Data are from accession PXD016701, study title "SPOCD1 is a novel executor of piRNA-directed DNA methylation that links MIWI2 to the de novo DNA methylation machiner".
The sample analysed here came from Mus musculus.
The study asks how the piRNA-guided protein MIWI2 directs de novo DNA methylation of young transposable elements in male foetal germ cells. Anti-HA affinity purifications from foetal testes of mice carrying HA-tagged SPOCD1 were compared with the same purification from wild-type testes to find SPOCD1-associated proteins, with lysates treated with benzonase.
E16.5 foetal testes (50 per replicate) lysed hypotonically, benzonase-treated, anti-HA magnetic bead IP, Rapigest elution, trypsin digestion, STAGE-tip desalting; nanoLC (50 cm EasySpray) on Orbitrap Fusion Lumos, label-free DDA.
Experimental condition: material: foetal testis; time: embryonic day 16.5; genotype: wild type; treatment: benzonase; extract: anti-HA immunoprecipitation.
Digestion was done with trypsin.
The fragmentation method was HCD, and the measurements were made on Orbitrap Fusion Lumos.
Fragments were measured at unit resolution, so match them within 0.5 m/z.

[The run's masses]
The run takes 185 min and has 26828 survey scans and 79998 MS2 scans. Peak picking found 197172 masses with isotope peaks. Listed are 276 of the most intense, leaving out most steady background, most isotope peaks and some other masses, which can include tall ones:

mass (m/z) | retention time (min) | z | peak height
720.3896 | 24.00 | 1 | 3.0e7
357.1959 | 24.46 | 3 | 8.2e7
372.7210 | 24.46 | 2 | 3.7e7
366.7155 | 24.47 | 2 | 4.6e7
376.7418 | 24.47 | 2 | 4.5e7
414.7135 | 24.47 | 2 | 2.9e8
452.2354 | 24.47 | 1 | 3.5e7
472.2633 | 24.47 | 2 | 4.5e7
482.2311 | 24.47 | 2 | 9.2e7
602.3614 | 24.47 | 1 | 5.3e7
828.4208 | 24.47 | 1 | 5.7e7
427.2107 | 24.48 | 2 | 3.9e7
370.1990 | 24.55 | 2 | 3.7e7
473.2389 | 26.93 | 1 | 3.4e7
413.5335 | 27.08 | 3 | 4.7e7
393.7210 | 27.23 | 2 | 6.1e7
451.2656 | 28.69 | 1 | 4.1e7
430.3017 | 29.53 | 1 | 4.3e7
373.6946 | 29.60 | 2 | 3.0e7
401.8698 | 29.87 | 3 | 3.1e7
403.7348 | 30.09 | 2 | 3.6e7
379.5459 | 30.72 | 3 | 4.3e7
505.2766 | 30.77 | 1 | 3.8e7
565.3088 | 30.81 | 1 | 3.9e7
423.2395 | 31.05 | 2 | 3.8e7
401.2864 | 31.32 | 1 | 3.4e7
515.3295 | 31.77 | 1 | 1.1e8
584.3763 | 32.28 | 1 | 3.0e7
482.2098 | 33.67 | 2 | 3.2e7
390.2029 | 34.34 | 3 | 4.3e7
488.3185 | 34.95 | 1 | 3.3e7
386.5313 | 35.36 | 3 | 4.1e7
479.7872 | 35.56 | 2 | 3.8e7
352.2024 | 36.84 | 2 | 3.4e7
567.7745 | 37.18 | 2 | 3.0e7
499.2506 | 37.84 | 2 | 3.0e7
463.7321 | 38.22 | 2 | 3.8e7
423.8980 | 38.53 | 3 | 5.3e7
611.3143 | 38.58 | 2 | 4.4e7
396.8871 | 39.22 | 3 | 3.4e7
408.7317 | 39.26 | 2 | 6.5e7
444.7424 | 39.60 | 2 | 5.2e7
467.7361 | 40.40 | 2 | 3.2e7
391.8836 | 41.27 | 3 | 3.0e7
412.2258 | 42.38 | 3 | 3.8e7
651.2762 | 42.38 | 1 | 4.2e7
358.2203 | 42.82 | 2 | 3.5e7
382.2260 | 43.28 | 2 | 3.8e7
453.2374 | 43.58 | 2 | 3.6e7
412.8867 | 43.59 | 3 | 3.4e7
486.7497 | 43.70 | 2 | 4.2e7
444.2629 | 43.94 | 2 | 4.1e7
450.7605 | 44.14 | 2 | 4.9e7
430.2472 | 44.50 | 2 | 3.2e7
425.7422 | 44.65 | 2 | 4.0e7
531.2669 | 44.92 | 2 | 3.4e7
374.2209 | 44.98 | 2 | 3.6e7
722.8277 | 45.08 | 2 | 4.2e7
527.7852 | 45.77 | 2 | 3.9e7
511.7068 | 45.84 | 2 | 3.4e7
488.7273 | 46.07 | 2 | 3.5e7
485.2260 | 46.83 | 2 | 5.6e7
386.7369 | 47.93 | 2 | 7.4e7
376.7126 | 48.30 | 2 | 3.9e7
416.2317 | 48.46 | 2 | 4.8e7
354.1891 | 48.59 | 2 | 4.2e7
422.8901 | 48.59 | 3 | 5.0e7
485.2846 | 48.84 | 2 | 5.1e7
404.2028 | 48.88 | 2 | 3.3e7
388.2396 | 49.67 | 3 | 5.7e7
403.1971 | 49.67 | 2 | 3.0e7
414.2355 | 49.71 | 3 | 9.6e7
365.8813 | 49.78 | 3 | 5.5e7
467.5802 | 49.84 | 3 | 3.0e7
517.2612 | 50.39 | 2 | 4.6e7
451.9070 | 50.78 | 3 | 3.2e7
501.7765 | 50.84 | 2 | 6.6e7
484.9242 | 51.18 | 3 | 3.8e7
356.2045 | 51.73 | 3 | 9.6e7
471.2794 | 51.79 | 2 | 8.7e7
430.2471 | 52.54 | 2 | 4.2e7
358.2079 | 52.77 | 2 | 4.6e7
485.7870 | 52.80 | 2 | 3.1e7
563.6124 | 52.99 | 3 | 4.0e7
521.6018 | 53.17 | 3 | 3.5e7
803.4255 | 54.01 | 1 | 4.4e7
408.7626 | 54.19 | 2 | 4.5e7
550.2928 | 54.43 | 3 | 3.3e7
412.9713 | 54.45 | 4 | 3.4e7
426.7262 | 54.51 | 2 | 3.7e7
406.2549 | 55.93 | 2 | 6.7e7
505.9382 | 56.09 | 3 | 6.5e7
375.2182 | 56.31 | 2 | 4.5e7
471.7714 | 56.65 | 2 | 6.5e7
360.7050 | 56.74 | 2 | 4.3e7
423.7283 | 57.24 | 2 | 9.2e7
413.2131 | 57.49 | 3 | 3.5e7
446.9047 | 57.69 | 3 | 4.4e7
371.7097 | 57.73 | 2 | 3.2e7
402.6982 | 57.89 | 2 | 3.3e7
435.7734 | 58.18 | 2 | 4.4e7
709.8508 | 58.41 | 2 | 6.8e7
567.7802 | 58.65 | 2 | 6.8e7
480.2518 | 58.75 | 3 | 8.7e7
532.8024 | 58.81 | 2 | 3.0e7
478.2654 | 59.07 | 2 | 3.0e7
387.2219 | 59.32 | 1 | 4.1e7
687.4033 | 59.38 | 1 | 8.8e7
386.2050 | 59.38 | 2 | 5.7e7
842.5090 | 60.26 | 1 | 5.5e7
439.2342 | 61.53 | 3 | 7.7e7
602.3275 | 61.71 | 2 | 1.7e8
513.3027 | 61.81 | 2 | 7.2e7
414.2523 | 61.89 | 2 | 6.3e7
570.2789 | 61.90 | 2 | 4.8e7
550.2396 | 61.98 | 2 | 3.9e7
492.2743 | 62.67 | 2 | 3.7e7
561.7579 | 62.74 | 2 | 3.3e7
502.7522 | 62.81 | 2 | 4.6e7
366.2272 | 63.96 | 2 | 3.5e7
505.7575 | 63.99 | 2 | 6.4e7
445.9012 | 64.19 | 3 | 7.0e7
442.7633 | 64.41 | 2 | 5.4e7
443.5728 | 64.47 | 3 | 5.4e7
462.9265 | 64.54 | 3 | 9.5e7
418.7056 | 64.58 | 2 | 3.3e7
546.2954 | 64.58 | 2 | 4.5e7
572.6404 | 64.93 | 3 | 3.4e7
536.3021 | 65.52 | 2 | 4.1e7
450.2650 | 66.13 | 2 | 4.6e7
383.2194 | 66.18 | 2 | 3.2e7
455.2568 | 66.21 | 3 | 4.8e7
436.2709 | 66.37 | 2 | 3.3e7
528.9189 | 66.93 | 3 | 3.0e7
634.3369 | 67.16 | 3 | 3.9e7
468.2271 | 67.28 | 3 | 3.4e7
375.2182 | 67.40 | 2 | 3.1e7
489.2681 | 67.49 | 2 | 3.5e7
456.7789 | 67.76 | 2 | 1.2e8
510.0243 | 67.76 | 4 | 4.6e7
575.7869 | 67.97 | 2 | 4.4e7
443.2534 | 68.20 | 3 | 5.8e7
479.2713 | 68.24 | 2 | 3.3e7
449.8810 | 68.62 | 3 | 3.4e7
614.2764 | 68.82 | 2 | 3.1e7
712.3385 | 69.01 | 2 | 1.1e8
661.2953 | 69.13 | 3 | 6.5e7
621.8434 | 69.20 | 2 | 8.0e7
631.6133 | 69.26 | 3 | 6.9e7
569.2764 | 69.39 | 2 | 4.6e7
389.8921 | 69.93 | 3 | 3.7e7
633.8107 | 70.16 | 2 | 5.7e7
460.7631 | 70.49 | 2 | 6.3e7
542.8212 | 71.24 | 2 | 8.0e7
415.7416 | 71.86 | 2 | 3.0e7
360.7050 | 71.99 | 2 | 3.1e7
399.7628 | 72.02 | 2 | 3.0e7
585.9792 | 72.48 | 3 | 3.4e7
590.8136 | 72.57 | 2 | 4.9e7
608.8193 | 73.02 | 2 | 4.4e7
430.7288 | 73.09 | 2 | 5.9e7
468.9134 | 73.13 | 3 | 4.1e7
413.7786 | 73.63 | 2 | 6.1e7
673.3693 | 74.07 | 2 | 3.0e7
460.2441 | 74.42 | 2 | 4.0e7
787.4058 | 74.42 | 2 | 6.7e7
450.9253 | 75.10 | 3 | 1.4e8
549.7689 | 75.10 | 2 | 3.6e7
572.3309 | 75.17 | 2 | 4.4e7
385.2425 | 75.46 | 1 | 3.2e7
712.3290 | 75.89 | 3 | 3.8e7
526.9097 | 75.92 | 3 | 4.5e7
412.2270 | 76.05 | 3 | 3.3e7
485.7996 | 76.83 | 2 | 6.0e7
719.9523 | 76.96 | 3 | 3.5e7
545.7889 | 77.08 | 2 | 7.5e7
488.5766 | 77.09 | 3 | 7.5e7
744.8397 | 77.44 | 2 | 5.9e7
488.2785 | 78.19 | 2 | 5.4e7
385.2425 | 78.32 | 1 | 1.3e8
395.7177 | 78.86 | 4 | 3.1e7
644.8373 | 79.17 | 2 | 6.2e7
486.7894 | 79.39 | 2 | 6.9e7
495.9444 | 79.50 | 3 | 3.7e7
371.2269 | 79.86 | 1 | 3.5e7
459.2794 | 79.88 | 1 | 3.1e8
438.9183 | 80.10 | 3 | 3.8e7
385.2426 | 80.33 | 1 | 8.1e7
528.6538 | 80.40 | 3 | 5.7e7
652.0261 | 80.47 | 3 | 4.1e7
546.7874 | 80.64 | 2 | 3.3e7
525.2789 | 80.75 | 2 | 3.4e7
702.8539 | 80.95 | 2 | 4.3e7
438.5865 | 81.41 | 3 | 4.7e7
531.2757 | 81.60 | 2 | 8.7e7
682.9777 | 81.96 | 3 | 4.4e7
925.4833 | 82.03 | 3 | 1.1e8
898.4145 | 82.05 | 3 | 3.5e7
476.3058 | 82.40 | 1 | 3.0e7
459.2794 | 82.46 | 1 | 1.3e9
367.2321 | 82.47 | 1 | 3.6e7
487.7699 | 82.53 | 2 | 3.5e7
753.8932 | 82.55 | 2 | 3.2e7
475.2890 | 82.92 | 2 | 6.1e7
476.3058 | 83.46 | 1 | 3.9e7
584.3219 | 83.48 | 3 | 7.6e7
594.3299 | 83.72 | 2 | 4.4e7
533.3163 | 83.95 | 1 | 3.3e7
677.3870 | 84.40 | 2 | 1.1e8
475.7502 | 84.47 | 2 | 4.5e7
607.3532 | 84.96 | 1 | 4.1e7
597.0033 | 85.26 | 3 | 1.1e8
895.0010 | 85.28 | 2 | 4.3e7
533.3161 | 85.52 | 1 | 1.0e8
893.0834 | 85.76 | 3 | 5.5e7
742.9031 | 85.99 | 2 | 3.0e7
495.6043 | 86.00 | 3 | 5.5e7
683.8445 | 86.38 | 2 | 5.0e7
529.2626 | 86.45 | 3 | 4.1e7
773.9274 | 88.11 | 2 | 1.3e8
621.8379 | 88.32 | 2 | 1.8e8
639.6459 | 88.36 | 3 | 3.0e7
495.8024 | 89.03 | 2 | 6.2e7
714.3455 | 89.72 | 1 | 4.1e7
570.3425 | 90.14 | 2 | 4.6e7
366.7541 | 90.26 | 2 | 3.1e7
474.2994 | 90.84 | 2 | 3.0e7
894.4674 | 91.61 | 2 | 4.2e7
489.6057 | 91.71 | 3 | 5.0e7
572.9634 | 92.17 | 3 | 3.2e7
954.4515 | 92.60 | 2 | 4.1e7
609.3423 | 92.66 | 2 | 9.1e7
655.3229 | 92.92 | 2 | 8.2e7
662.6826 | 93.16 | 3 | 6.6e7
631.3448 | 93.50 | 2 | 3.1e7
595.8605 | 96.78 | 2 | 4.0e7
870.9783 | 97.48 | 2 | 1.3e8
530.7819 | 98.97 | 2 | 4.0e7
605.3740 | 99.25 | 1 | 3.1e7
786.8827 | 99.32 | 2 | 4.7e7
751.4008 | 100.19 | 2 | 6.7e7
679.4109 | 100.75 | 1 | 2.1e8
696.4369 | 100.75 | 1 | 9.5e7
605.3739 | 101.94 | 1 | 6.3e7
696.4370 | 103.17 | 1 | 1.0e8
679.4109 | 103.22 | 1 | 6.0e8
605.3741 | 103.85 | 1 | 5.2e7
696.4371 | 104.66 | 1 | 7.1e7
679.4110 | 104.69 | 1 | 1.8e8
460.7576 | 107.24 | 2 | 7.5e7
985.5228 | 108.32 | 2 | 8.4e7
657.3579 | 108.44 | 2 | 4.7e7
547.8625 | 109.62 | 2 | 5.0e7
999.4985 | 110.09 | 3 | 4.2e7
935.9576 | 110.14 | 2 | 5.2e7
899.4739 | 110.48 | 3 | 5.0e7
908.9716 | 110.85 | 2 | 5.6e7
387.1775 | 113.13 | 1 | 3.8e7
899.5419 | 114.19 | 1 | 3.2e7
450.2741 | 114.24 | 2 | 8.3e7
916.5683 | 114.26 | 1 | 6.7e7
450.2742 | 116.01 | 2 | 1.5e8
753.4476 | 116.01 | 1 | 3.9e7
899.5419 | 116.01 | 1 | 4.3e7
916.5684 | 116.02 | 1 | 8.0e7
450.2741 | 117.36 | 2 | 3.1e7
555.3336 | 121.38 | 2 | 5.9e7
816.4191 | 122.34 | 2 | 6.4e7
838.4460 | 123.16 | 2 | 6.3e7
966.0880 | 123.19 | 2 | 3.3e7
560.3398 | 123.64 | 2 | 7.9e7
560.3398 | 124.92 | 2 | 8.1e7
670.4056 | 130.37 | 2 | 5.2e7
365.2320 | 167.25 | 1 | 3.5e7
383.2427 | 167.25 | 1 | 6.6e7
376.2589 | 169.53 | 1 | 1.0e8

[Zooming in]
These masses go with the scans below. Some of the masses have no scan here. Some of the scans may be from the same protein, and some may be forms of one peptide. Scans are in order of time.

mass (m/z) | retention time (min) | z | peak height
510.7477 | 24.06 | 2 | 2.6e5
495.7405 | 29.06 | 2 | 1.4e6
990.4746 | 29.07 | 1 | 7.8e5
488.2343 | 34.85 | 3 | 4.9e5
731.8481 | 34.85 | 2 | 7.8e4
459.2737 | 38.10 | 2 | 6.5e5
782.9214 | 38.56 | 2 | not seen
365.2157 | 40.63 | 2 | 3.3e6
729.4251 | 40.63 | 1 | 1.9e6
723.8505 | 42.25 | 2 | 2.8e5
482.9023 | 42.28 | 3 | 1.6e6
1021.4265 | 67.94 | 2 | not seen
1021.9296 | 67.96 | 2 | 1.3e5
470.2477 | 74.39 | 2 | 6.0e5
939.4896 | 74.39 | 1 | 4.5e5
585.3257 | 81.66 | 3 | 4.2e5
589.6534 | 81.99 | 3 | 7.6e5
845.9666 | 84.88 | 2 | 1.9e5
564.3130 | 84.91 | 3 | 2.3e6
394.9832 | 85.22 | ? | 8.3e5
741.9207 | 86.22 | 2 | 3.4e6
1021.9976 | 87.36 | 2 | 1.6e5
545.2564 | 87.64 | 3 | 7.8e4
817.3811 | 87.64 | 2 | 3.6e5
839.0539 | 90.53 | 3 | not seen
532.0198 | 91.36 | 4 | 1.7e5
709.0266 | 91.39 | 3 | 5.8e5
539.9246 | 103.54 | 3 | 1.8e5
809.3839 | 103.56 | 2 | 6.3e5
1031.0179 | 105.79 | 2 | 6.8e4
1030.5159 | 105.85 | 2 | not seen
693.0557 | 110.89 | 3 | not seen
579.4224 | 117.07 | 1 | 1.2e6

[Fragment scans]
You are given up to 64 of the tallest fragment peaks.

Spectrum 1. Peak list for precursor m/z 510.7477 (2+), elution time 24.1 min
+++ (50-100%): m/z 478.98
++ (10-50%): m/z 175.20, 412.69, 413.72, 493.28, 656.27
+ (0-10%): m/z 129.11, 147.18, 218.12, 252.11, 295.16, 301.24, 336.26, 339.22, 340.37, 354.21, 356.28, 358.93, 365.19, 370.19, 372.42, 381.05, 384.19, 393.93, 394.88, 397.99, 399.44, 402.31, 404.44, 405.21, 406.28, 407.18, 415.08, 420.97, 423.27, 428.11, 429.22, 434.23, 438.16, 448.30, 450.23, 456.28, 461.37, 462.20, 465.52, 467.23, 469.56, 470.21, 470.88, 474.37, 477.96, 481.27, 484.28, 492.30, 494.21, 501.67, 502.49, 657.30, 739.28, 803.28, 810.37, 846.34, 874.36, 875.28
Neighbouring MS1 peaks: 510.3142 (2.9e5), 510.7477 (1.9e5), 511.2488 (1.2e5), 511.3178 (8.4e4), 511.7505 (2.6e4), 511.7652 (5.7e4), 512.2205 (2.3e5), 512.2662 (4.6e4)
Ion assignments:
ion	m/z
y1+ +K	147.18
y2+ +A	218.12
y3+ +M[+15.9949]	365.19
b3+ +RQA	356.28
b4+ +Q	484.28
b6+ +GD	656.27
b7+ +M[+15.9949]	803.28
b8+ +A	874.36
b3-NH3+	339.22
b4-NH3+	467.23
a4+	456.28
b6+ M+1	657.30
b8+ M+1	875.28
Shortlist:
1) RQAQGDM[+15.9949]AK (0.99)
From: Cholesterol side-chain cleavage enzyme, mitochondrial (Cyp11a1, Q9QZ82)

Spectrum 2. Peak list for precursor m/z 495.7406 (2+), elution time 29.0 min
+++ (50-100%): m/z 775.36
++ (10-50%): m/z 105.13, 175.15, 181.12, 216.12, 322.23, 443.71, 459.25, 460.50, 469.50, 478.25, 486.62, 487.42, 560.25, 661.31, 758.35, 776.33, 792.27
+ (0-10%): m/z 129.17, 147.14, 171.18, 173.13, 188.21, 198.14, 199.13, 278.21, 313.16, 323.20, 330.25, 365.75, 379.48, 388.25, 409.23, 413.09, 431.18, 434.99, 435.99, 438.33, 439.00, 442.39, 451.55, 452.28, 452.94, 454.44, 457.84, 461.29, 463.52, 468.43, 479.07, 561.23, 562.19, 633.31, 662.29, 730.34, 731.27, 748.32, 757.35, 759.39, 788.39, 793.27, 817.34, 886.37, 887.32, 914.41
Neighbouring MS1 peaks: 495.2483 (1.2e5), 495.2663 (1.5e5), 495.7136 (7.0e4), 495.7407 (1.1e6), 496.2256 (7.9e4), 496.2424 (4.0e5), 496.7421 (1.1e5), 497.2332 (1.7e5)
Ion assignments:
ion	m/z
y1+ +R	175.15
y2+ +F	322.23
y3+ +H	459.25
y4+ +T	560.25
y5+ +T	661.31
y6+ +N	775.36
y6++	388.25
y7++ +Q	452.28
b2+ +SQ	216.12
b3+ +N	330.25
b4+ +T	431.18
y6-H2O+	757.35
y6-NH3+	758.35
y7-NH3+	886.37
b2-H2O+	198.14
b2-NH3+	199.13
b3-NH3+	313.16
b4-H2O+	413.09
a2+	188.21
a7+	788.39
p-H2O++	486.62
y4+ M+1	561.23
y5+ M+1	662.29
y6-NH3+ M+1	759.39
y6+ M+1	776.33
y7-NH3+ M+1	887.32
Shortlist:
1) SQNTTHFR (0.99)
From: Cholesterol side-chain cleavage enzyme, mitochondrial (Cyp11a1, Q9QZ82)

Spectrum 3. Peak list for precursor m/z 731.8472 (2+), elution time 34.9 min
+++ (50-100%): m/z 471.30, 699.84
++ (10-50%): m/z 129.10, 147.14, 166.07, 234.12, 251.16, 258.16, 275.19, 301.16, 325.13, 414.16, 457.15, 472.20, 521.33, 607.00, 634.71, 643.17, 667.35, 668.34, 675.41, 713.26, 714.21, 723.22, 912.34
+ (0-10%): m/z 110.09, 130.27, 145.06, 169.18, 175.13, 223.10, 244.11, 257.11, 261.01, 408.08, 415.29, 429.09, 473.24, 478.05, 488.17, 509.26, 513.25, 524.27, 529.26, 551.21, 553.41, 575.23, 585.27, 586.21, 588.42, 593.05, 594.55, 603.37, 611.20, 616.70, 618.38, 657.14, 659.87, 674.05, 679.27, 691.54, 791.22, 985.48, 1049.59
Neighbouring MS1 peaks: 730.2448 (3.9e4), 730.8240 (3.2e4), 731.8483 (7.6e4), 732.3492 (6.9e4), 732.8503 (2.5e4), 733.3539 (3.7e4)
Ion assignments:
ion	m/z
y1+ +K	147.14
y2+ +Q	275.19
y4+ +SF	509.26
y7+ +QM[+15.9949]Q	912.34
y8+ +H	1049.59
y9++ +Y	607.00
y10++ +H	675.41
b2+ +IH	251.16
b3+ +Y	414.16
b4+ +H	551.21
b5+ +Q	679.27
b8++ +M[+15.9949]QS	521.33
y1-H2O+	129.10
y2-H2O+	257.11
y2-NH3+	258.16
b2-NH3+	234.12
a2+	223.10
imm(H)	110.09
b3+ M+1	415.29
Shortlist:
1) IHYHQM[+15.9949]QSFQK (0.99)
From: Cholesterol side-chain cleavage enzyme, mitochondrial (Cyp11a1, Q9QZ82)

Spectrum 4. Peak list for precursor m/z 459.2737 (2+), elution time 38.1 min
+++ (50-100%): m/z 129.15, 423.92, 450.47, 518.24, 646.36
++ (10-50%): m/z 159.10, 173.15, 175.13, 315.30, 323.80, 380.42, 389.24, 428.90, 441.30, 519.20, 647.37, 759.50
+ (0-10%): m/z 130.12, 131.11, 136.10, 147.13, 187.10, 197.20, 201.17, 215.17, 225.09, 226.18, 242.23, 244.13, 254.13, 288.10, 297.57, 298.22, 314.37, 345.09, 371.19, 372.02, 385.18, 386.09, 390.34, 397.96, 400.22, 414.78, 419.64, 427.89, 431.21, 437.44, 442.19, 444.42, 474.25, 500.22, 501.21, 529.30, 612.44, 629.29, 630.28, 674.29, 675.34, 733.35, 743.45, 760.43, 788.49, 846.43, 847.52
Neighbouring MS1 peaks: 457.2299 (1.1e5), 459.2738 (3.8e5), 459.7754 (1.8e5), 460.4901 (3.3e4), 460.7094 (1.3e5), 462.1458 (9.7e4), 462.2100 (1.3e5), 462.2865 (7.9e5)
Ion assignments:
ion	m/z
y1+ +R	175.13
y2+ +L	288.10
y3+ +T	389.24
y4+ +E	518.24
y5+ +K	646.36
y5++	323.80
y6+ +I	759.50
y6++	380.42
y7+ +S	846.43
y7++	423.92
b2+ +AS	159.10
b4+ +IK	400.22
b5+ +E	529.30
b7+ +TL	743.45
y4-H2O+	500.22
y7-H2O++	414.78
b3-H2O+	254.13
a2+	131.11
a3+	244.13
p-H2O++	450.47
y3+ M+1	390.34
y4+ M+1	519.20
y5+ M+1	647.37
y6+ M+1	760.43
y7+ M+1	847.52
Shortlist:
1) ASIKETLR (0.99)
From: Cholesterol side-chain cleavage enzyme, mitochondrial (Cyp11a1, Q9QZ82)

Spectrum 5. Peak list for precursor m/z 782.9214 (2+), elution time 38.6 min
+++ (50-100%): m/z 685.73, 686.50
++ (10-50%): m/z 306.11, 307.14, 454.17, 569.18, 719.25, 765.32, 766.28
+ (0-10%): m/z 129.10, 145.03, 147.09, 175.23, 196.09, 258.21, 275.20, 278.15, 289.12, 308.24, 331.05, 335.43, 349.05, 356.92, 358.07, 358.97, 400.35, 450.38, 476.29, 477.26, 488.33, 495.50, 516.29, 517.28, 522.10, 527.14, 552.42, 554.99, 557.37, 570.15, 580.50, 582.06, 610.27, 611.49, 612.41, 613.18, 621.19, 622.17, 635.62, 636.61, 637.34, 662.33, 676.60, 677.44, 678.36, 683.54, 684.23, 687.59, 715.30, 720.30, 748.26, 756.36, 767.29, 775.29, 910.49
Ion assignments:
ion	m/z
y1+ +K	147.09
y5+	557.37
y6+ +Q	685.73
b4+	522.10
b6+ +KD	765.32
y1-H2O+	129.10
b6-NH3+	748.26
a5+	622.17
Shortlist:
1) MQVYKDDQVVVIK (0.80)
From: Aprataxin (Aptx, Q7TQC5), if the peptide is right

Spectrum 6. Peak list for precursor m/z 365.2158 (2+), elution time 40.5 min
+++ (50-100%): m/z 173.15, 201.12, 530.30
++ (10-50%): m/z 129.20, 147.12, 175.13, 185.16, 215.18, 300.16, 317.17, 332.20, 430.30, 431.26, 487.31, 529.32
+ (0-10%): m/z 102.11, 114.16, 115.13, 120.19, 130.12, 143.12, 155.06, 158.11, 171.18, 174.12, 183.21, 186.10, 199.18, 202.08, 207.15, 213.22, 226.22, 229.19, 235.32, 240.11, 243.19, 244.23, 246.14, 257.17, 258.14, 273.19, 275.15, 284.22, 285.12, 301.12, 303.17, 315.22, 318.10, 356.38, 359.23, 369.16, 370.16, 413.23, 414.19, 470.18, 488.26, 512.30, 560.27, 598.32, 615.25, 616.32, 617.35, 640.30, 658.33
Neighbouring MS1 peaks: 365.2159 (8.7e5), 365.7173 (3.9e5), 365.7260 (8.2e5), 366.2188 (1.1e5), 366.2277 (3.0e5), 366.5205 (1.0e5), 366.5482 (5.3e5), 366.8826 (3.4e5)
Ion assignments:
ion	m/z
y1+ +R	175.13
y2+ +A	246.14
y3+ +A	317.17
y4+ +L	430.30
y5+ +V	529.32
y6+ +E	658.33
b2+ +AE	201.12
b3+ +V	300.16
y1-NH3+	158.11
y5-NH3+	512.30
a2+	173.15
Shortlist:
1) AEVLAAR (0.99)
From: Cholesterol side-chain cleavage enzyme, mitochondrial (Cyp11a1, Q9QZ82) (or a close relative)

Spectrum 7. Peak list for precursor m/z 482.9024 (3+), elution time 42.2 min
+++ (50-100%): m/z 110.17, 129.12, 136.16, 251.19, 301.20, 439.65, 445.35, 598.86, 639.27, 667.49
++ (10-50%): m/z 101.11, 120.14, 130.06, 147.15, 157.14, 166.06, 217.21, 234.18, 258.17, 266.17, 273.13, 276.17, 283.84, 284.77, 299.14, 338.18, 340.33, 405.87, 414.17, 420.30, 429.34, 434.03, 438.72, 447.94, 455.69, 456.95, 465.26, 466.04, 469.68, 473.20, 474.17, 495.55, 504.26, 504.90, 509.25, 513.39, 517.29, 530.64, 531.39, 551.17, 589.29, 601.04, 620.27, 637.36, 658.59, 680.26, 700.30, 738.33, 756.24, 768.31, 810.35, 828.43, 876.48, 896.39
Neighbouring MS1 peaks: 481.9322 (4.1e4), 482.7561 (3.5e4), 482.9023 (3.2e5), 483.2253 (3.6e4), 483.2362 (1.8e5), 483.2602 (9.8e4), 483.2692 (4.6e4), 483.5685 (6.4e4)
Against scan 3, the neutral mass is about 15.99 Da lighter. The peaks in common include that scan's b2+, b3+, b4+, y1+ and y4+. Moved by the same mass, divided by the ion's charge: scan 3's b8++ to 513.39, y7+ to 896.39, y9++ to 598.86, y10++ to 667.49.
Ion assignments:
ion	m/z
y1+ +K	147.15
y4+ +SFQ	509.25
y5+ +Q	637.36
y6+ +M	768.31
y7+ +Q	896.39
y8++ +H	517.29
y9++ +Y	598.86
y10++ +H	667.49
y10+++	445.35
b2+ +IH	251.19
b3+ +Y	414.17
b4+ +H	551.17
b4++	276.17
b5++ +Q	340.33
b6+ +M	810.35
b6++	405.87
b7++ +Q	469.68
b8++ +S	513.39
y1-H2O+	129.12
y5-NH3+	620.27
imm(H)	110.17
imm(F)	120.14
imm(Y)	136.16
Shortlist:
1) IHYHQMQSFQK (0.99)
From: Cholesterol side-chain cleavage enzyme, mitochondrial (Cyp11a1, Q9QZ82)

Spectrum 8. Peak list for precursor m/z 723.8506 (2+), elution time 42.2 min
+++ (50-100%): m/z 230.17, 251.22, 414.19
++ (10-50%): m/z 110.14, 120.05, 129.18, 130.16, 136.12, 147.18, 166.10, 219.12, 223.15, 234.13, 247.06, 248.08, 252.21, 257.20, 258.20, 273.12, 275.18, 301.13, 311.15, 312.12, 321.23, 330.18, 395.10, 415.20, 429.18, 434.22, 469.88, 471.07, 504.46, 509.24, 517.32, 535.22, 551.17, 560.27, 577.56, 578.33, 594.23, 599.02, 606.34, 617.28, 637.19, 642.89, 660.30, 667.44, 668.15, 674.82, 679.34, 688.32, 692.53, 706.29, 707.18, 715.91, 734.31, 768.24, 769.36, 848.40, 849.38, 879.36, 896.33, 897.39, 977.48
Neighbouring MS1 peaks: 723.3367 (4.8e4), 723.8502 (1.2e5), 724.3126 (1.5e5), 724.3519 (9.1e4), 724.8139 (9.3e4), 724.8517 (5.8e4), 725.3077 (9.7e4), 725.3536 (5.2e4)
Same neutral mass as scan 7, at another charge and at about the same time. Shared peaks include scan 7's y1+, y4+, y5+, y6+, y7+, y8++, y9++ and y10++.
Ion assignments:
ion	m/z
y1+ +K	147.18
y2+ +Q	275.18
y4+ +SF	509.24
y5+ +Q	637.19
y6+ +M	768.24
y7+ +Q	896.33
y8++ +H	517.32
y9++ +Y	599.02
y10++ +H	667.44
b2+ +IH	251.22
b3+ +Y	414.19
b4+ +H	551.17
b5+ +Q	679.34
y2-H2O+	257.20
y7-NH3+	879.36
a2+	223.15
imm(H)	110.14
imm(F)	120.05
imm(Y)	136.12
b3+ M+1	415.20
y6+ M+1	769.36
y7+ M+1	897.39
Shortlist:
1) IHYHQMQSFQK (0.99)
From: Cholesterol side-chain cleavage enzyme, mitochondrial (Cyp11a1, Q9QZ82)

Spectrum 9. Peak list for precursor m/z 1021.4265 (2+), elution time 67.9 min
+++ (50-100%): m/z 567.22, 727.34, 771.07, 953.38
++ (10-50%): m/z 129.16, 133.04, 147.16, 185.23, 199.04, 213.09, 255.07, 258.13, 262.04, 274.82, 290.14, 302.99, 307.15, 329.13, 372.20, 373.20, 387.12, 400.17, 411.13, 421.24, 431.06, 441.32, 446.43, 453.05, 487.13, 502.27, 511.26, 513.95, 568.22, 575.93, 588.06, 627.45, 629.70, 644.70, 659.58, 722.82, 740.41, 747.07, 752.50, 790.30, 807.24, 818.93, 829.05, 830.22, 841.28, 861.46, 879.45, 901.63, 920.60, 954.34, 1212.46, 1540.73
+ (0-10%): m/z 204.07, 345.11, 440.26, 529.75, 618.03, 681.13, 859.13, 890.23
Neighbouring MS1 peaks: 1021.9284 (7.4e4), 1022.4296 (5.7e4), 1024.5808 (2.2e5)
Ion assignments:
ion	m/z
y1+ +K	147.16
y2+ +C[+57.0215]	307.15
y4+ +PY	567.22
y5+ +C[+57.0215]	727.34
y7+ +PE	953.38
y10+ +AST	1212.46
y13+ +PC[+57.0215]A	1540.73
y13++	771.07
b2+ +VL	213.09
b3+ +C[+57.0215]	373.20
b4+ +E	502.27
y1-H2O+	129.16
y2-NH3+	290.14
a2+	185.23
a3+	345.11
y4+ M+1	568.22
y7+ M+1	954.34
Shortlist:
1) VLC[+57.0215]EPC[+57.0215]AASTPEC[+57.0215]PYC[+57.0215]K (0.99)
From: Putative E3 ubiquitin-protein ligase UNKL (Unkl, Q5FWH2)

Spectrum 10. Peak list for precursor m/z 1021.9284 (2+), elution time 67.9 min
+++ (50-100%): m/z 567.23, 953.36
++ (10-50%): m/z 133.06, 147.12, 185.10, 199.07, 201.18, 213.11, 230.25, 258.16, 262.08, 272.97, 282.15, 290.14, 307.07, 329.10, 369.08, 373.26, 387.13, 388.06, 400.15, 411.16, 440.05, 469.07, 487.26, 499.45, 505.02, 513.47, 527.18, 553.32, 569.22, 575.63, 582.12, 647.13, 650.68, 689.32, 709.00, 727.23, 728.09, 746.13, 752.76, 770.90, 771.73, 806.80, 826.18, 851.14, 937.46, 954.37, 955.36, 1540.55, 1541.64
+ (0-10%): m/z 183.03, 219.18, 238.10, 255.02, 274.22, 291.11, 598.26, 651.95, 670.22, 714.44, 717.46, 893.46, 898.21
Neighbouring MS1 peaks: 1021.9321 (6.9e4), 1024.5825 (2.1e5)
Ion assignments:
ion	m/z
y1+ +K	147.12
y2+ +C[+57.0215]	307.07
y4+ +PY	567.23
y5+ +C[+57.0215]	727.23
y7+ +PE	953.36
y13+	1540.55
y13++	770.90
b2+ +VL	213.11
b3+ +C[+57.0215]	373.26
y2-NH3+	290.14
a2+	185.10
y5+ M+1	728.09
y7+ M+1	954.37
y13+ M+1	1541.64
Shortlist:
1) VLC[+57.0215]EPC[+57.0215]AASTPEC[+57.0215]PYC[+57.0215]K via the M+1 peak (0.99)
From: Putative E3 ubiquitin-protein ligase UNKL (Unkl, Q5FWH2)

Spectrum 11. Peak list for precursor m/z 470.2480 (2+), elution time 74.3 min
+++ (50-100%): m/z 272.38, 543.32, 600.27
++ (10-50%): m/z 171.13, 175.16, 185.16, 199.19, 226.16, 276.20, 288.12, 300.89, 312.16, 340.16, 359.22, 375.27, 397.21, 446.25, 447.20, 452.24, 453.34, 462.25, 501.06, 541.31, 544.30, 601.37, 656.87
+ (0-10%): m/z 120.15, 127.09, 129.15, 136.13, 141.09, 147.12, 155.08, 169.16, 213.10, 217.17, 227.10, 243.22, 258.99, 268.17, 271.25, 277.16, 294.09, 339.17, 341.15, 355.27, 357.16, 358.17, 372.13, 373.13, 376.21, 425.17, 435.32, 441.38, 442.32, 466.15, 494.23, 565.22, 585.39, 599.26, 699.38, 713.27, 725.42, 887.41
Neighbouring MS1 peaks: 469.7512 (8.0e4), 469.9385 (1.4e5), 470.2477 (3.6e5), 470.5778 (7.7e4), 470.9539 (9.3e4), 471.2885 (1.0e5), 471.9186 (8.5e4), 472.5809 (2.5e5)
Ion assignments:
ion	m/z
y1+ +R	175.16
y2+ +T	276.20
y3+ +V	375.27
y4+ +A	446.25
y5+ +P	543.32
y5++	272.38
y6+ +G	600.27
y6++	300.89
b2+ +[-17.0265]-QD	227.10
b3+ +L	340.16
b4+ +G	397.21
b5+ +P	494.23
b6+ +A	565.22
a2+	199.19
a3+	312.16
y3+ M+1	376.21
y4+ M+1	447.20
y5+ M+1	544.30
y6+ M+1	601.37
Shortlist:
1) [-17.0265]-QDLGPAVTR (0.99)
From: Cholesterol side-chain cleavage enzyme, mitochondrial (Cyp11a1, Q9QZ82)

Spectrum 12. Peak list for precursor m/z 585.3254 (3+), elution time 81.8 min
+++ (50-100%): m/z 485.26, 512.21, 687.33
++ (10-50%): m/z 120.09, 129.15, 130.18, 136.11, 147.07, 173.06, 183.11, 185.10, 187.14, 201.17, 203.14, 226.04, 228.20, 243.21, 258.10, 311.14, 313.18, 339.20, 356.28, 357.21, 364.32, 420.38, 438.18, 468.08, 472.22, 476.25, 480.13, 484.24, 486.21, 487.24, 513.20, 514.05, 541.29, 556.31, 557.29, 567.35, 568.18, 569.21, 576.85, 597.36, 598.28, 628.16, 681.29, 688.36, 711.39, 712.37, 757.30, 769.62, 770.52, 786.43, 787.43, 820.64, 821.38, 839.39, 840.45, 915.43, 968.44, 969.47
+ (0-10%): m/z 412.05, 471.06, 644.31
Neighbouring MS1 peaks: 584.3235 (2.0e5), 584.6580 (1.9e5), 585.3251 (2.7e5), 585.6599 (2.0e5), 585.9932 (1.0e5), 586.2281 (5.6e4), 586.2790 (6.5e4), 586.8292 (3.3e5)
Ion assignments:
ion	m/z
y1+ +K	147.07
y5+	485.26
y6+ +A	556.31
y7+ +M	687.33
y8+ +V	786.43
y9+ +E	915.43
b4+	484.24
b5+ +L	597.36
b6+ +N	711.39
b6++	356.28
b7+ +Q	839.39
b7++	420.38
b8+ +E	968.44
y3-H2O+	313.18
b7-H2O+	821.38
y5+ M+1	486.21
y6+ M+1	557.29
b5+ M+1	598.28
y7+ M+1	688.36
y8+ M+1	787.43
b7+ M+1	840.45
b8+ M+1	969.47
Shortlist:
1) DRIVLNQEVMAPGAIK (0.99)
From: Cholesterol side-chain cleavage enzyme, mitochondrial (Cyp11a1, Q9QZ82)

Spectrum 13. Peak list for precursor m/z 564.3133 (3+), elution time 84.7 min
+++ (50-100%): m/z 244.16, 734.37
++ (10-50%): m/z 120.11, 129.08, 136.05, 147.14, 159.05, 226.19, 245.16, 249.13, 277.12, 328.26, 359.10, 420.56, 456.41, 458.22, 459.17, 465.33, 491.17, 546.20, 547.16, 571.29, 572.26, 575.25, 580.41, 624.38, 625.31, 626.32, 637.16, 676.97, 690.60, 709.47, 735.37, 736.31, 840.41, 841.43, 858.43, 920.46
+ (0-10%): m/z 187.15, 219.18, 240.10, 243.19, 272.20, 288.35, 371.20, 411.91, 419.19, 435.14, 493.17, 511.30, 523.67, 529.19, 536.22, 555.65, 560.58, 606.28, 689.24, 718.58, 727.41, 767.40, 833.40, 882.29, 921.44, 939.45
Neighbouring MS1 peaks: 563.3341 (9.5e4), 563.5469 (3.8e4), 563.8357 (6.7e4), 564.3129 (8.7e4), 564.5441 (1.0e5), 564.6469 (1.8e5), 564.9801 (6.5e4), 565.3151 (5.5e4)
Ion assignments:
ion	m/z
y1+ +K	147.14
y2+ +P	244.16
y3+ +D	359.10
y4+ +V	458.22
y5+ +I	571.29
y6+ +Y	734.37
y7+ +V	833.40
y8+ +S	920.46
b3+ +EKL	371.20
b5+ +GT	529.19
b8+ +LES	858.43
y1-H2O+	129.08
b2-H2O+	240.10
b5-H2O+	511.30
b6-H2O+	624.38
b8-H2O+	840.41
b9-H2O+	939.45
imm(Y)	136.05
y5+ M+1	572.26
y6+ M+1	735.37
b8-H2O+ M+1	841.43
y8+ M+1	921.44
Shortlist:
1) EKLGTLESVYIVDPK (0.99)
From: Cholesterol side-chain cleavage enzyme, mitochondrial (Cyp11a1, Q9QZ82)

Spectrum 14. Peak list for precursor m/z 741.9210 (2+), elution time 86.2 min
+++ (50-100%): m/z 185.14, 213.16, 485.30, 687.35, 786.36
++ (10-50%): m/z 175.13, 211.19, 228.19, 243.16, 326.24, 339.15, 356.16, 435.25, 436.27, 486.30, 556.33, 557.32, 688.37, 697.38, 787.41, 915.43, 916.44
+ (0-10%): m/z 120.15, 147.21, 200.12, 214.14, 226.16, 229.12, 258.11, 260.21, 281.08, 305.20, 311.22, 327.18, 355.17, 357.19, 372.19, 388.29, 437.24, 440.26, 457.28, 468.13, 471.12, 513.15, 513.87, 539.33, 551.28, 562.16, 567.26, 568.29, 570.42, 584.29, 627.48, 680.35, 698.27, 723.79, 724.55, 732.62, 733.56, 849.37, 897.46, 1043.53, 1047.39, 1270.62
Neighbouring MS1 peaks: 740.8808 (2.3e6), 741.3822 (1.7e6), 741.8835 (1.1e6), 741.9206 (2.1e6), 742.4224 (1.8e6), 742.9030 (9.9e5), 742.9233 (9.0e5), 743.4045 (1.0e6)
Compared with scan 12, this peptide measures about 271.13 Da lighter. The peaks in common include that scan's y1+, y5+, y6+, y7+, y8+ and y9+. Moved by the same mass: that scan's b4+ to 213.16 (b2+ here), b5+ to 326.24 (b3+ here), b6+ to 440.26 (b4+ here), b7+ to 568.29 (b5+ here), b8+ to 697.38 (b6+ here).
Ion assignments:
ion	m/z
y1+ +K	147.21
y2+ +I	260.21
y4+ +GA	388.29
y5+ +P	485.30
y6+ +A	556.33
y7+ +M	687.35
y8+ +V	786.36
y9+ +E	915.43
y10+ +Q	1043.53
y12+ +LN	1270.62
b2+ +IV	213.16
b3+ +L	326.24
b4+ +N	440.26
b5+ +Q	568.29
b6+ +E	697.38
y2-NH3+	243.16
y6-NH3+	539.33
y9-H2O+	897.46
b5-NH3+	551.28
b6-NH3+	680.35
a2+	185.14
y5+ M+1	486.30
y6+ M+1	557.32
y7+ M+1	688.37
y8+ M+1	787.41
y9+ M+1	916.44
Shortlist:
1) IVLNQEVMAPGAIK (0.99)
From: Cholesterol side-chain cleavage enzyme, mitochondrial (Cyp11a1, Q9QZ82)

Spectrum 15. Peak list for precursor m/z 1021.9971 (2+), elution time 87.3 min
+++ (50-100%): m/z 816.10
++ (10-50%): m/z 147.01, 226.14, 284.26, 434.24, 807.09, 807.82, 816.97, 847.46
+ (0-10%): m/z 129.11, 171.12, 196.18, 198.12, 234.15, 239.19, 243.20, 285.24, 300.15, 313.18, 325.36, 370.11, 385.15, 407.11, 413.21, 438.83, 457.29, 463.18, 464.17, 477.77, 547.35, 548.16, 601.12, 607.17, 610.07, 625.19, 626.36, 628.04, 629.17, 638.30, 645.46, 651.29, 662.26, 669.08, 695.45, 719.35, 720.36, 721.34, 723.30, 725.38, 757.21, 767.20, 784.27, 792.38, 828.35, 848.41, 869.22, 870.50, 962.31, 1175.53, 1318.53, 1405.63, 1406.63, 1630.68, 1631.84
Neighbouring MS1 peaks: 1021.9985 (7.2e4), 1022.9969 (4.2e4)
Ion assignments:
ion	m/z
y1+ +K	147.01
y2+ +S	234.15
y4+ +SL	434.24
y5+ +L	547.35
y6+ +D	662.26
y7+ +G	719.35
y9+ +GA	847.46
y10+ +D	962.31
y14+	1318.53
y15+ +S	1405.63
y17+ +PQ	1630.68
y17++	816.10
b2+ +LG	171.12
b3+ +L	284.26
b4+ +E	413.21
b6+ +PQ	638.30
b7+ +S	725.38
y1-H2O+	129.11
y17-H2O++	807.09
a4+	385.15
y7+ M+1	720.36
y9+ M+1	848.41
y17+ M+1	1631.84
Shortlist:
1) LGLEPQSGSPDDGAGDLSLSK (0.99)
From: Zinc finger protein PLAG1 (Plag1, Q9QYE0)

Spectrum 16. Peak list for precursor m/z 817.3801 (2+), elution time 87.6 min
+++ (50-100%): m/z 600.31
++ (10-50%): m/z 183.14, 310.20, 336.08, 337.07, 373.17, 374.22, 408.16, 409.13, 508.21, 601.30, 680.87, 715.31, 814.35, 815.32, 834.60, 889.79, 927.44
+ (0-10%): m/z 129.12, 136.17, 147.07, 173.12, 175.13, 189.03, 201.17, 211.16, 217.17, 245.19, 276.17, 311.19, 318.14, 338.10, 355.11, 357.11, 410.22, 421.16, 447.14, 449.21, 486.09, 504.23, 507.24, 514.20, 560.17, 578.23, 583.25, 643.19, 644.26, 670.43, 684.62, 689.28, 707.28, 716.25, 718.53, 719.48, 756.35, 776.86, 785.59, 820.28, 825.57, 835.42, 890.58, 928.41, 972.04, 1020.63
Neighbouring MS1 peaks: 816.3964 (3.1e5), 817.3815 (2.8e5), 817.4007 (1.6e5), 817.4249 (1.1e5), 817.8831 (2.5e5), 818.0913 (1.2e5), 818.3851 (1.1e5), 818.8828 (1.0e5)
Ion assignments:
ion	m/z
y1+ +R	175.13
y3+ +AQ	374.22
y5+ +PE	600.31
y6+ +D	715.31
y7+ +V	814.35
y7++	408.16
y8+ +I	927.44
b2+ +MG	189.03
b3+ +M[+15.9949]	336.08
b4+ +L	449.21
b5+ +E	578.23
b6+ +E	707.28
b7+ +I	820.28
y3-NH3+	357.11
y5-NH3+	583.25
b3-H2O+	318.14
b5-H2O+	560.17
b6-H2O+	689.28
a4+	421.16
y5+ M+1	601.30
y6+ M+1	716.25
y7+ M+1	815.32
y8+ M+1	928.41
Shortlist:
1) MGM[+15.9949]LEEIVDPEAQR (0.85)
2) M[+15.9949]GMLEEIVDPEAQR (0.10)
Positional isomers that this scan does not fully resolve.
From: Cholesterol side-chain cleavage enzyme, mitochondrial (Cyp11a1, Q9QZ82)

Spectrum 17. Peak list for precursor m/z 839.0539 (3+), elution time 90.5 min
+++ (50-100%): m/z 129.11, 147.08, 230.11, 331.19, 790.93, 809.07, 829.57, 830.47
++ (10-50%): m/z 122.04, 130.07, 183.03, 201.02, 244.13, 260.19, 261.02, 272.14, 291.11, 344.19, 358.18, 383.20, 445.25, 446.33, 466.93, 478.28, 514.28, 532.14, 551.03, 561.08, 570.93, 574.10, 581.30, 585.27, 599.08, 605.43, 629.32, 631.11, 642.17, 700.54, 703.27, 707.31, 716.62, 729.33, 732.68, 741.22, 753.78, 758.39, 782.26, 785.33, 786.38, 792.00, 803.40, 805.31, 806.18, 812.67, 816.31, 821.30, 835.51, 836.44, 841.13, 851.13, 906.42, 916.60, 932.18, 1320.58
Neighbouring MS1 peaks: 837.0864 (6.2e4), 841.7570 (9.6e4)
Ion assignments:
ion	m/z
y1+ +K	147.08
y2+ +L	260.19
y3+ +A	331.19
y4+ +F	478.28
y6+ +ND	707.31
y7+ +K	835.51
y10++ +TLC[+57.0215]	605.43
y15++	906.42
y20+++	805.31
b2+ +TK	230.11
b3+ +N	344.19
b6+ +EDD	703.27
b8+ +ND	932.18
b8++	466.93
y1-H2O+	129.11
Shortlist:
1) TKNEDDNDIMETLC[+57.0215]KNDFALK via the M+1 peak (0.99)
From: Secreted frizzled-related protein 2 (Sfrp2, P97299)

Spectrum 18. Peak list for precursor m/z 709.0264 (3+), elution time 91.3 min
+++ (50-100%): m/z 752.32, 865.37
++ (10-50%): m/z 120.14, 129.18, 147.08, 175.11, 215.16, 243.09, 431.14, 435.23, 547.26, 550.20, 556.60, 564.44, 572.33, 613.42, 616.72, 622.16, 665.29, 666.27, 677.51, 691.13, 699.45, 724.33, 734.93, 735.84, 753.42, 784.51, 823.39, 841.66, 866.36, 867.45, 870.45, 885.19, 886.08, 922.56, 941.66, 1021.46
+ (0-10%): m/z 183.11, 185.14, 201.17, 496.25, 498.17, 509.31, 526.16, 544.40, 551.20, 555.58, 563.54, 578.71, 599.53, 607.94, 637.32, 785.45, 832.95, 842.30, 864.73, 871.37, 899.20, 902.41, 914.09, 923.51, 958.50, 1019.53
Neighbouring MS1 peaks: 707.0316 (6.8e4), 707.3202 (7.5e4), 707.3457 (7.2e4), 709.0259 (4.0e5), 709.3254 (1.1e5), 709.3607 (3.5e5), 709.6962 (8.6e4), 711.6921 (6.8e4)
Ion assignments:
ion	m/z
y1+ +R	175.11
y3+ +LF	435.23
y4+ +D	550.20
y5+ +D	665.29
y6+ +S	752.32
y7+ +I	865.37
y9+ +GV	1021.46
b4+	498.17
b6+ +NS	699.45
b8+ +GN	870.45
b9++ +F	509.31
b17++	902.41
b11-H2O++	572.33
imm(F)	120.14
y5+ M+1	666.27
y6+ M+1	753.42
y7+ M+1	866.36
b8+ M+1	871.37
Shortlist:
1) IKQQNSGNFSGVISDDLFR (0.99)
From: Cholesterol side-chain cleavage enzyme, mitochondrial (Cyp11a1, Q9QZ82)

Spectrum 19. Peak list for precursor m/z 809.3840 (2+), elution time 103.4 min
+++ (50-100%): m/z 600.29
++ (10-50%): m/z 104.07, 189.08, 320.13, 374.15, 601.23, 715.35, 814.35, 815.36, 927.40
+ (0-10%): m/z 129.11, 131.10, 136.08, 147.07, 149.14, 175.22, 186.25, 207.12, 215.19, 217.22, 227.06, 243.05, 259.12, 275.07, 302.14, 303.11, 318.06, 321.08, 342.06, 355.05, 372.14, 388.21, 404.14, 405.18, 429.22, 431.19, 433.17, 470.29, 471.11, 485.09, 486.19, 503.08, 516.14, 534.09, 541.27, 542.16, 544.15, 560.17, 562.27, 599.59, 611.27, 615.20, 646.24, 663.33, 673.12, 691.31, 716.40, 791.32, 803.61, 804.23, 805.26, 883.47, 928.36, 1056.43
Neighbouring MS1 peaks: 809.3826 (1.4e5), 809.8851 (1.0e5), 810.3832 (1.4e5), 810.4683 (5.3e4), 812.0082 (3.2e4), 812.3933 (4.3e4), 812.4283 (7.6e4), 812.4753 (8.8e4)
Against scan 16, this peptide measures about 15.99 Da lighter. Shared peaks include that scan's b2+, y1+, y3+, y5+, y6+, y7+ and y8+. Moved by the same mass: that scan's b3+ to 320.13, b4+ to 433.17, b5+ to 562.27, b6+ to 691.31.
Ion assignments:
ion	m/z
y1+ +R	175.22
y3+ +AQ	374.15
y5+ +PE	600.29
y6+ +D	715.35
y7+ +V	814.35
y8+ +I	927.40
b2+ +MG	189.08
b3+ +M	320.13
b4+ +L	433.17
b5+ +E	562.27
b6+ +E	691.31
y4-NH3+	486.19
b3-H2O+	302.14
b5-H2O+	544.15
a4+	405.18
a6+	663.33
y5+ M+1	601.23
y6+ M+1	716.40
y7+ M+1	815.36
y8+ M+1	928.36
Shortlist:
1) MGMLEEIVDPEAQR (0.99)
From: Cholesterol side-chain cleavage enzyme, mitochondrial (Cyp11a1, Q9QZ82)

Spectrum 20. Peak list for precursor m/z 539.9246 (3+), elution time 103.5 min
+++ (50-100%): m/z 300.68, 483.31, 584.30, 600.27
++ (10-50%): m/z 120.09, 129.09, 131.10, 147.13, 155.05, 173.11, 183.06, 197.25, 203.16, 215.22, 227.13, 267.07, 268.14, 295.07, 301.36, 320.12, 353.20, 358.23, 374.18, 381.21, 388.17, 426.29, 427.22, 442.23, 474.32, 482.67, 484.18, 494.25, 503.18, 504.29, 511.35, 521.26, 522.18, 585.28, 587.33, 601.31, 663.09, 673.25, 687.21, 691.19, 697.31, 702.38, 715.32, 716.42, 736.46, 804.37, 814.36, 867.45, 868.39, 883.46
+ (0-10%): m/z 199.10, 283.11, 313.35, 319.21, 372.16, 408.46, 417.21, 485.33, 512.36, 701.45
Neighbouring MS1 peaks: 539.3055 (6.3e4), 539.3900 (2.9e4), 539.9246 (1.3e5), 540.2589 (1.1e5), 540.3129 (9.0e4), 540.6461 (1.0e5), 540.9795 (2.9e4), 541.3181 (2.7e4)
The same neutral mass as scan 19, in a different charge state and at about the same time. The peaks in common include scan 19's b3+, b6+, y3+, y5+, y6+ and y7+.
Ion assignments:
ion	m/z
y3+ +AQR	374.18
y4+ +E	503.18
y5+ +P	600.27
y5++	300.68
y6+ +D	715.32
y7+ +V	814.36
b3+ +MGM	320.12
b6+ +LEE	691.19
b7+ +I	804.37
y6-H2O+	697.31
y10-H2O++	584.30
b6-H2O+	673.25
y5+ M+1	601.31
y6+ M+1	716.42
Shortlist:
1) MGMLEEIVDPEAQR (0.99)
From: Cholesterol side-chain cleavage enzyme, mitochondrial (Cyp11a1, Q9QZ82)

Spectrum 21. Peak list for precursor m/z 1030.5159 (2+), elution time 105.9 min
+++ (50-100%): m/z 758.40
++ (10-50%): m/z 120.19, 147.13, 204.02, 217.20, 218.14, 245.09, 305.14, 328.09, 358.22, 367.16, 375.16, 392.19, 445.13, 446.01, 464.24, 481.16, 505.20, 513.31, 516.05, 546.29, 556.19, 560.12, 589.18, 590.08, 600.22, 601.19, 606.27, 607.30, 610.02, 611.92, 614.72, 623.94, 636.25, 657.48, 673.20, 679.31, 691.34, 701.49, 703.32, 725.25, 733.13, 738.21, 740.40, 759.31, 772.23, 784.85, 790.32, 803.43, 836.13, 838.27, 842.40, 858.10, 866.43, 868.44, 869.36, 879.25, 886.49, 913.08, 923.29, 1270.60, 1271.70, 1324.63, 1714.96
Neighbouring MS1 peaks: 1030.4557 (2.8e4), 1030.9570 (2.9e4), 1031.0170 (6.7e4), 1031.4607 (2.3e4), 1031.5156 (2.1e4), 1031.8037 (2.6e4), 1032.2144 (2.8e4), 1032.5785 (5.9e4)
Ion assignments:
ion	m/z
y1+ +K	147.13
y2+ +G	204.02
y3+ +T	305.14
y4+ +S	392.19
y5+ +L	505.20
y7+ +PV	701.49
y8+ +G	758.40
y9+ +Q	886.49
y12+ +PTW	1270.60
y13++ +S	679.31
y16+ +PFL	1714.96
y16++	858.10
b2+ +GC[+57.0215]	218.14
b5+ +QPF	590.08
b6+ +L	703.32
b7+ +S	790.32
y4-NH3+	375.16
y8-H2O+	740.40
y9-H2O+	868.44
y17-H2O++	913.08
b3-H2O+	328.09
b7-H2O+	772.23
b8-H2O+	869.36
imm(F)	120.19
y8+ M+1	759.31
Shortlist:
1) GC[+57.0215]QPFLSPTWQGPVLSTGK (0.99)
From: Cholesterol side-chain cleavage enzyme, mitochondrial (Cyp11a1, Q9QZ82)

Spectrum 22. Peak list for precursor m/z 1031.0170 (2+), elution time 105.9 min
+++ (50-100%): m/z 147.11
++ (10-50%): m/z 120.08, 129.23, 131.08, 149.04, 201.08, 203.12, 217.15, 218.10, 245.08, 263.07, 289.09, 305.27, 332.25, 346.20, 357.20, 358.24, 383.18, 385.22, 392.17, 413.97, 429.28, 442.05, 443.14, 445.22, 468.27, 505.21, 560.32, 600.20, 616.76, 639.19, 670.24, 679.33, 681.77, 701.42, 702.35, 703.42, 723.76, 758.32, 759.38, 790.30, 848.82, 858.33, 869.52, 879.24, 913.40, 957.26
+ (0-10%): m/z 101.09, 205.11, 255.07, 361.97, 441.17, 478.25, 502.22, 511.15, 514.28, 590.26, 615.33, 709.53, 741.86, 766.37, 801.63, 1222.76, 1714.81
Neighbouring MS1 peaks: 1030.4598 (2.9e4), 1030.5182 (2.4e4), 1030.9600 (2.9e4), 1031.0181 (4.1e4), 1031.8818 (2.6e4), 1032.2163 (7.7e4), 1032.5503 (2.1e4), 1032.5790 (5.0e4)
Ion assignments:
ion	m/z
y1+ +K	147.11
y3+ +TG	305.27
y4+ +S	392.17
y5+ +L	505.21
y7+ +PV	701.42
y8+ +G	758.32
y13++	679.33
y16+ +PFL	1714.81
b2+ +GC[+57.0215]	218.10
b3+ +Q	346.20
b4+ +P	443.14
b5+ +F	590.26
b6+ +L	703.42
b7+ +S	790.30
y1-H2O+	129.23
b8-H2O+ or y9-NH3+	869.52
imm(F)	120.08
y7+ M+1	702.35
Shortlist:
1) GC[+57.0215]QPFLSPTWQGPVLSTGK via the M+1 peak (0.99)
From: Cholesterol side-chain cleavage enzyme, mitochondrial (Cyp11a1, Q9QZ82)

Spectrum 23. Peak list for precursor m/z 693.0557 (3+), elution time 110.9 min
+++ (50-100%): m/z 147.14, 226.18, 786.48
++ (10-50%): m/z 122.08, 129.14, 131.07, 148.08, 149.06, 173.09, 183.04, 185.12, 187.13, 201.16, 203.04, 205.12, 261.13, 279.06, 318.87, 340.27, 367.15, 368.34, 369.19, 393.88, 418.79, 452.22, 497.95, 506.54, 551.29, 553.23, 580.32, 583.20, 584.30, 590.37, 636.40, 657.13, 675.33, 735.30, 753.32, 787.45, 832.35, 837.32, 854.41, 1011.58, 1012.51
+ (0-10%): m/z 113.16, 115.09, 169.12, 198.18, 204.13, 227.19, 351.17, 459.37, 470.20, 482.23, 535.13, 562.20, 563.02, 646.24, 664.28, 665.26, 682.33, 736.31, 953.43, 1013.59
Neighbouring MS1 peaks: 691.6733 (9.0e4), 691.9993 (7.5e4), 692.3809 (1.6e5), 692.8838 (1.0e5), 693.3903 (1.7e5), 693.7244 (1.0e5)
Ion assignments:
ion	m/z
y1+ +K	147.14
y2+ +G	204.13
y6+	590.37
y8+ +PV	786.48
y8++	393.88
y10+ +PQ	1011.58
y10++	506.54
b2+ +EA	201.16
b5+ +PSP	482.23
b7+ +SI	682.33
b8+ +A	753.32
b9+ +T	854.41
b10+ +V	953.43
y1-H2O+	129.14
y2-NH3+	187.13
b2-H2O+	183.04
b4-H2O+	367.15
b6-H2O+	551.29
a2+	173.09
y8+ M+1	787.45
y10+ M+1	1012.51
Shortlist:
1) EAPSPSIATVLPQPVTTALGK (0.99)
From: Protein NEDD1 (Nedd1, P33215)

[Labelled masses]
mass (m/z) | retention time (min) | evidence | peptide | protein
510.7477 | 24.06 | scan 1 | RQAQGDM[+15.9949]AK | Cyp11a1
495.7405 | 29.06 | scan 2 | SQNTTHFR | Cyp11a1
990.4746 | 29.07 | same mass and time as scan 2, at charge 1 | SQNTTHFR | Cyp11a1
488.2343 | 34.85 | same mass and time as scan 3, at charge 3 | IHYHQM[+15.9949]QSFQK | Cyp11a1
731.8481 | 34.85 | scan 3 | IHYHQM[+15.9949]QSFQK | Cyp11a1
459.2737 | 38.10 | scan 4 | ASIKETLR | Cyp11a1
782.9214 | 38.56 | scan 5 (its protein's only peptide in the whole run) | MQVYKDDQVVVIK (uncertain) | Aptx, if the peptide is right (rests on one peptide)
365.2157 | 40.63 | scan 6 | AEVLAAR | Cyp11a1 (or a close relative)
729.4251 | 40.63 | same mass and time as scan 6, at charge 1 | AEVLAAR | Cyp11a1 (or a close relative)
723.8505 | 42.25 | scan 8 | IHYHQMQSFQK | Cyp11a1
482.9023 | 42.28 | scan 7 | IHYHQMQSFQK | Cyp11a1
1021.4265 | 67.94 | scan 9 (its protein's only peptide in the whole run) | VLC[+57.0215]EPC[+57.0215]AASTPEC[+57.0215]PYC[+57.0215]K | Unkl (rests on one peptide)
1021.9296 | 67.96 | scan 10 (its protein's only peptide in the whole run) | VLC[+57.0215]EPC[+57.0215]AASTPEC[+57.0215]PYC[+57.0215]K via the M+1 peak | Unkl (rests on one peptide)
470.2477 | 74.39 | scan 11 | [-17.0265]-QDLGPAVTR | Cyp11a1
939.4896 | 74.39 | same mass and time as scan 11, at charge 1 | [-17.0265]-QDLGPAVTR | Cyp11a1
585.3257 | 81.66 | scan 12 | DRIVLNQEVMAPGAIK | Cyp11a1
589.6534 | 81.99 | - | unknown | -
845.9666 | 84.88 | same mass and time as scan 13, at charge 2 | EKLGTLESVYIVDPK | Cyp11a1
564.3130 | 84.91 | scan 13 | EKLGTLESVYIVDPK | Cyp11a1
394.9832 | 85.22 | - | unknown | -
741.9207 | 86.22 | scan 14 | IVLNQEVMAPGAIK | Cyp11a1
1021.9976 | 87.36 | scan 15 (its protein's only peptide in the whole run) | LGLEPQSGSPDDGAGDLSLSK | Plag1 (rests on one peptide)
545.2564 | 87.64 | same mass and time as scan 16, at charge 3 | MGM[+15.9949]LEEIVDPEAQR (site uncertain) | Cyp11a1
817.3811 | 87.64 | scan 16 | MGM[+15.9949]LEEIVDPEAQR (site uncertain) | Cyp11a1
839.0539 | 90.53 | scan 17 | TKNEDDNDIMETLC[+57.0215]KNDFALK via the M+1 peak | Sfrp2
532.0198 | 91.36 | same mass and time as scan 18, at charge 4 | IKQQNSGNFSGVISDDLFR | Cyp11a1
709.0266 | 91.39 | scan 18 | IKQQNSGNFSGVISDDLFR | Cyp11a1
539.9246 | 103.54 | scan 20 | MGMLEEIVDPEAQR | Cyp11a1
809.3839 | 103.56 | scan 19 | MGMLEEIVDPEAQR | Cyp11a1
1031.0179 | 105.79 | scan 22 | GC[+57.0215]QPFLSPTWQGPVLSTGK via the M+1 peak | Cyp11a1
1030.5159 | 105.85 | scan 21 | GC[+57.0215]QPFLSPTWQGPVLSTGK | Cyp11a1
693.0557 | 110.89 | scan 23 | EAPSPSIATVLPQPVTTALGK | Nedd1
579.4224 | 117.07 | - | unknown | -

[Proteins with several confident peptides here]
- Scans 1, 2, 3, 4, 6, 7, 8, 11, 12, 13, 14, 16, 18, 19, 20, 21 and 22: 12 peptides of Cholesterol side-chain cleavage enzyme, mitochondrial (Cyp11a1, Q9QZ82). These scans cover residues 15-33, 71-81, 88-102, 147-162, 183-201, 216-229, 350-365, 375-382, 440-447 and 512-520 of its 526 residues. 1 of the peptides could also come from a close relative.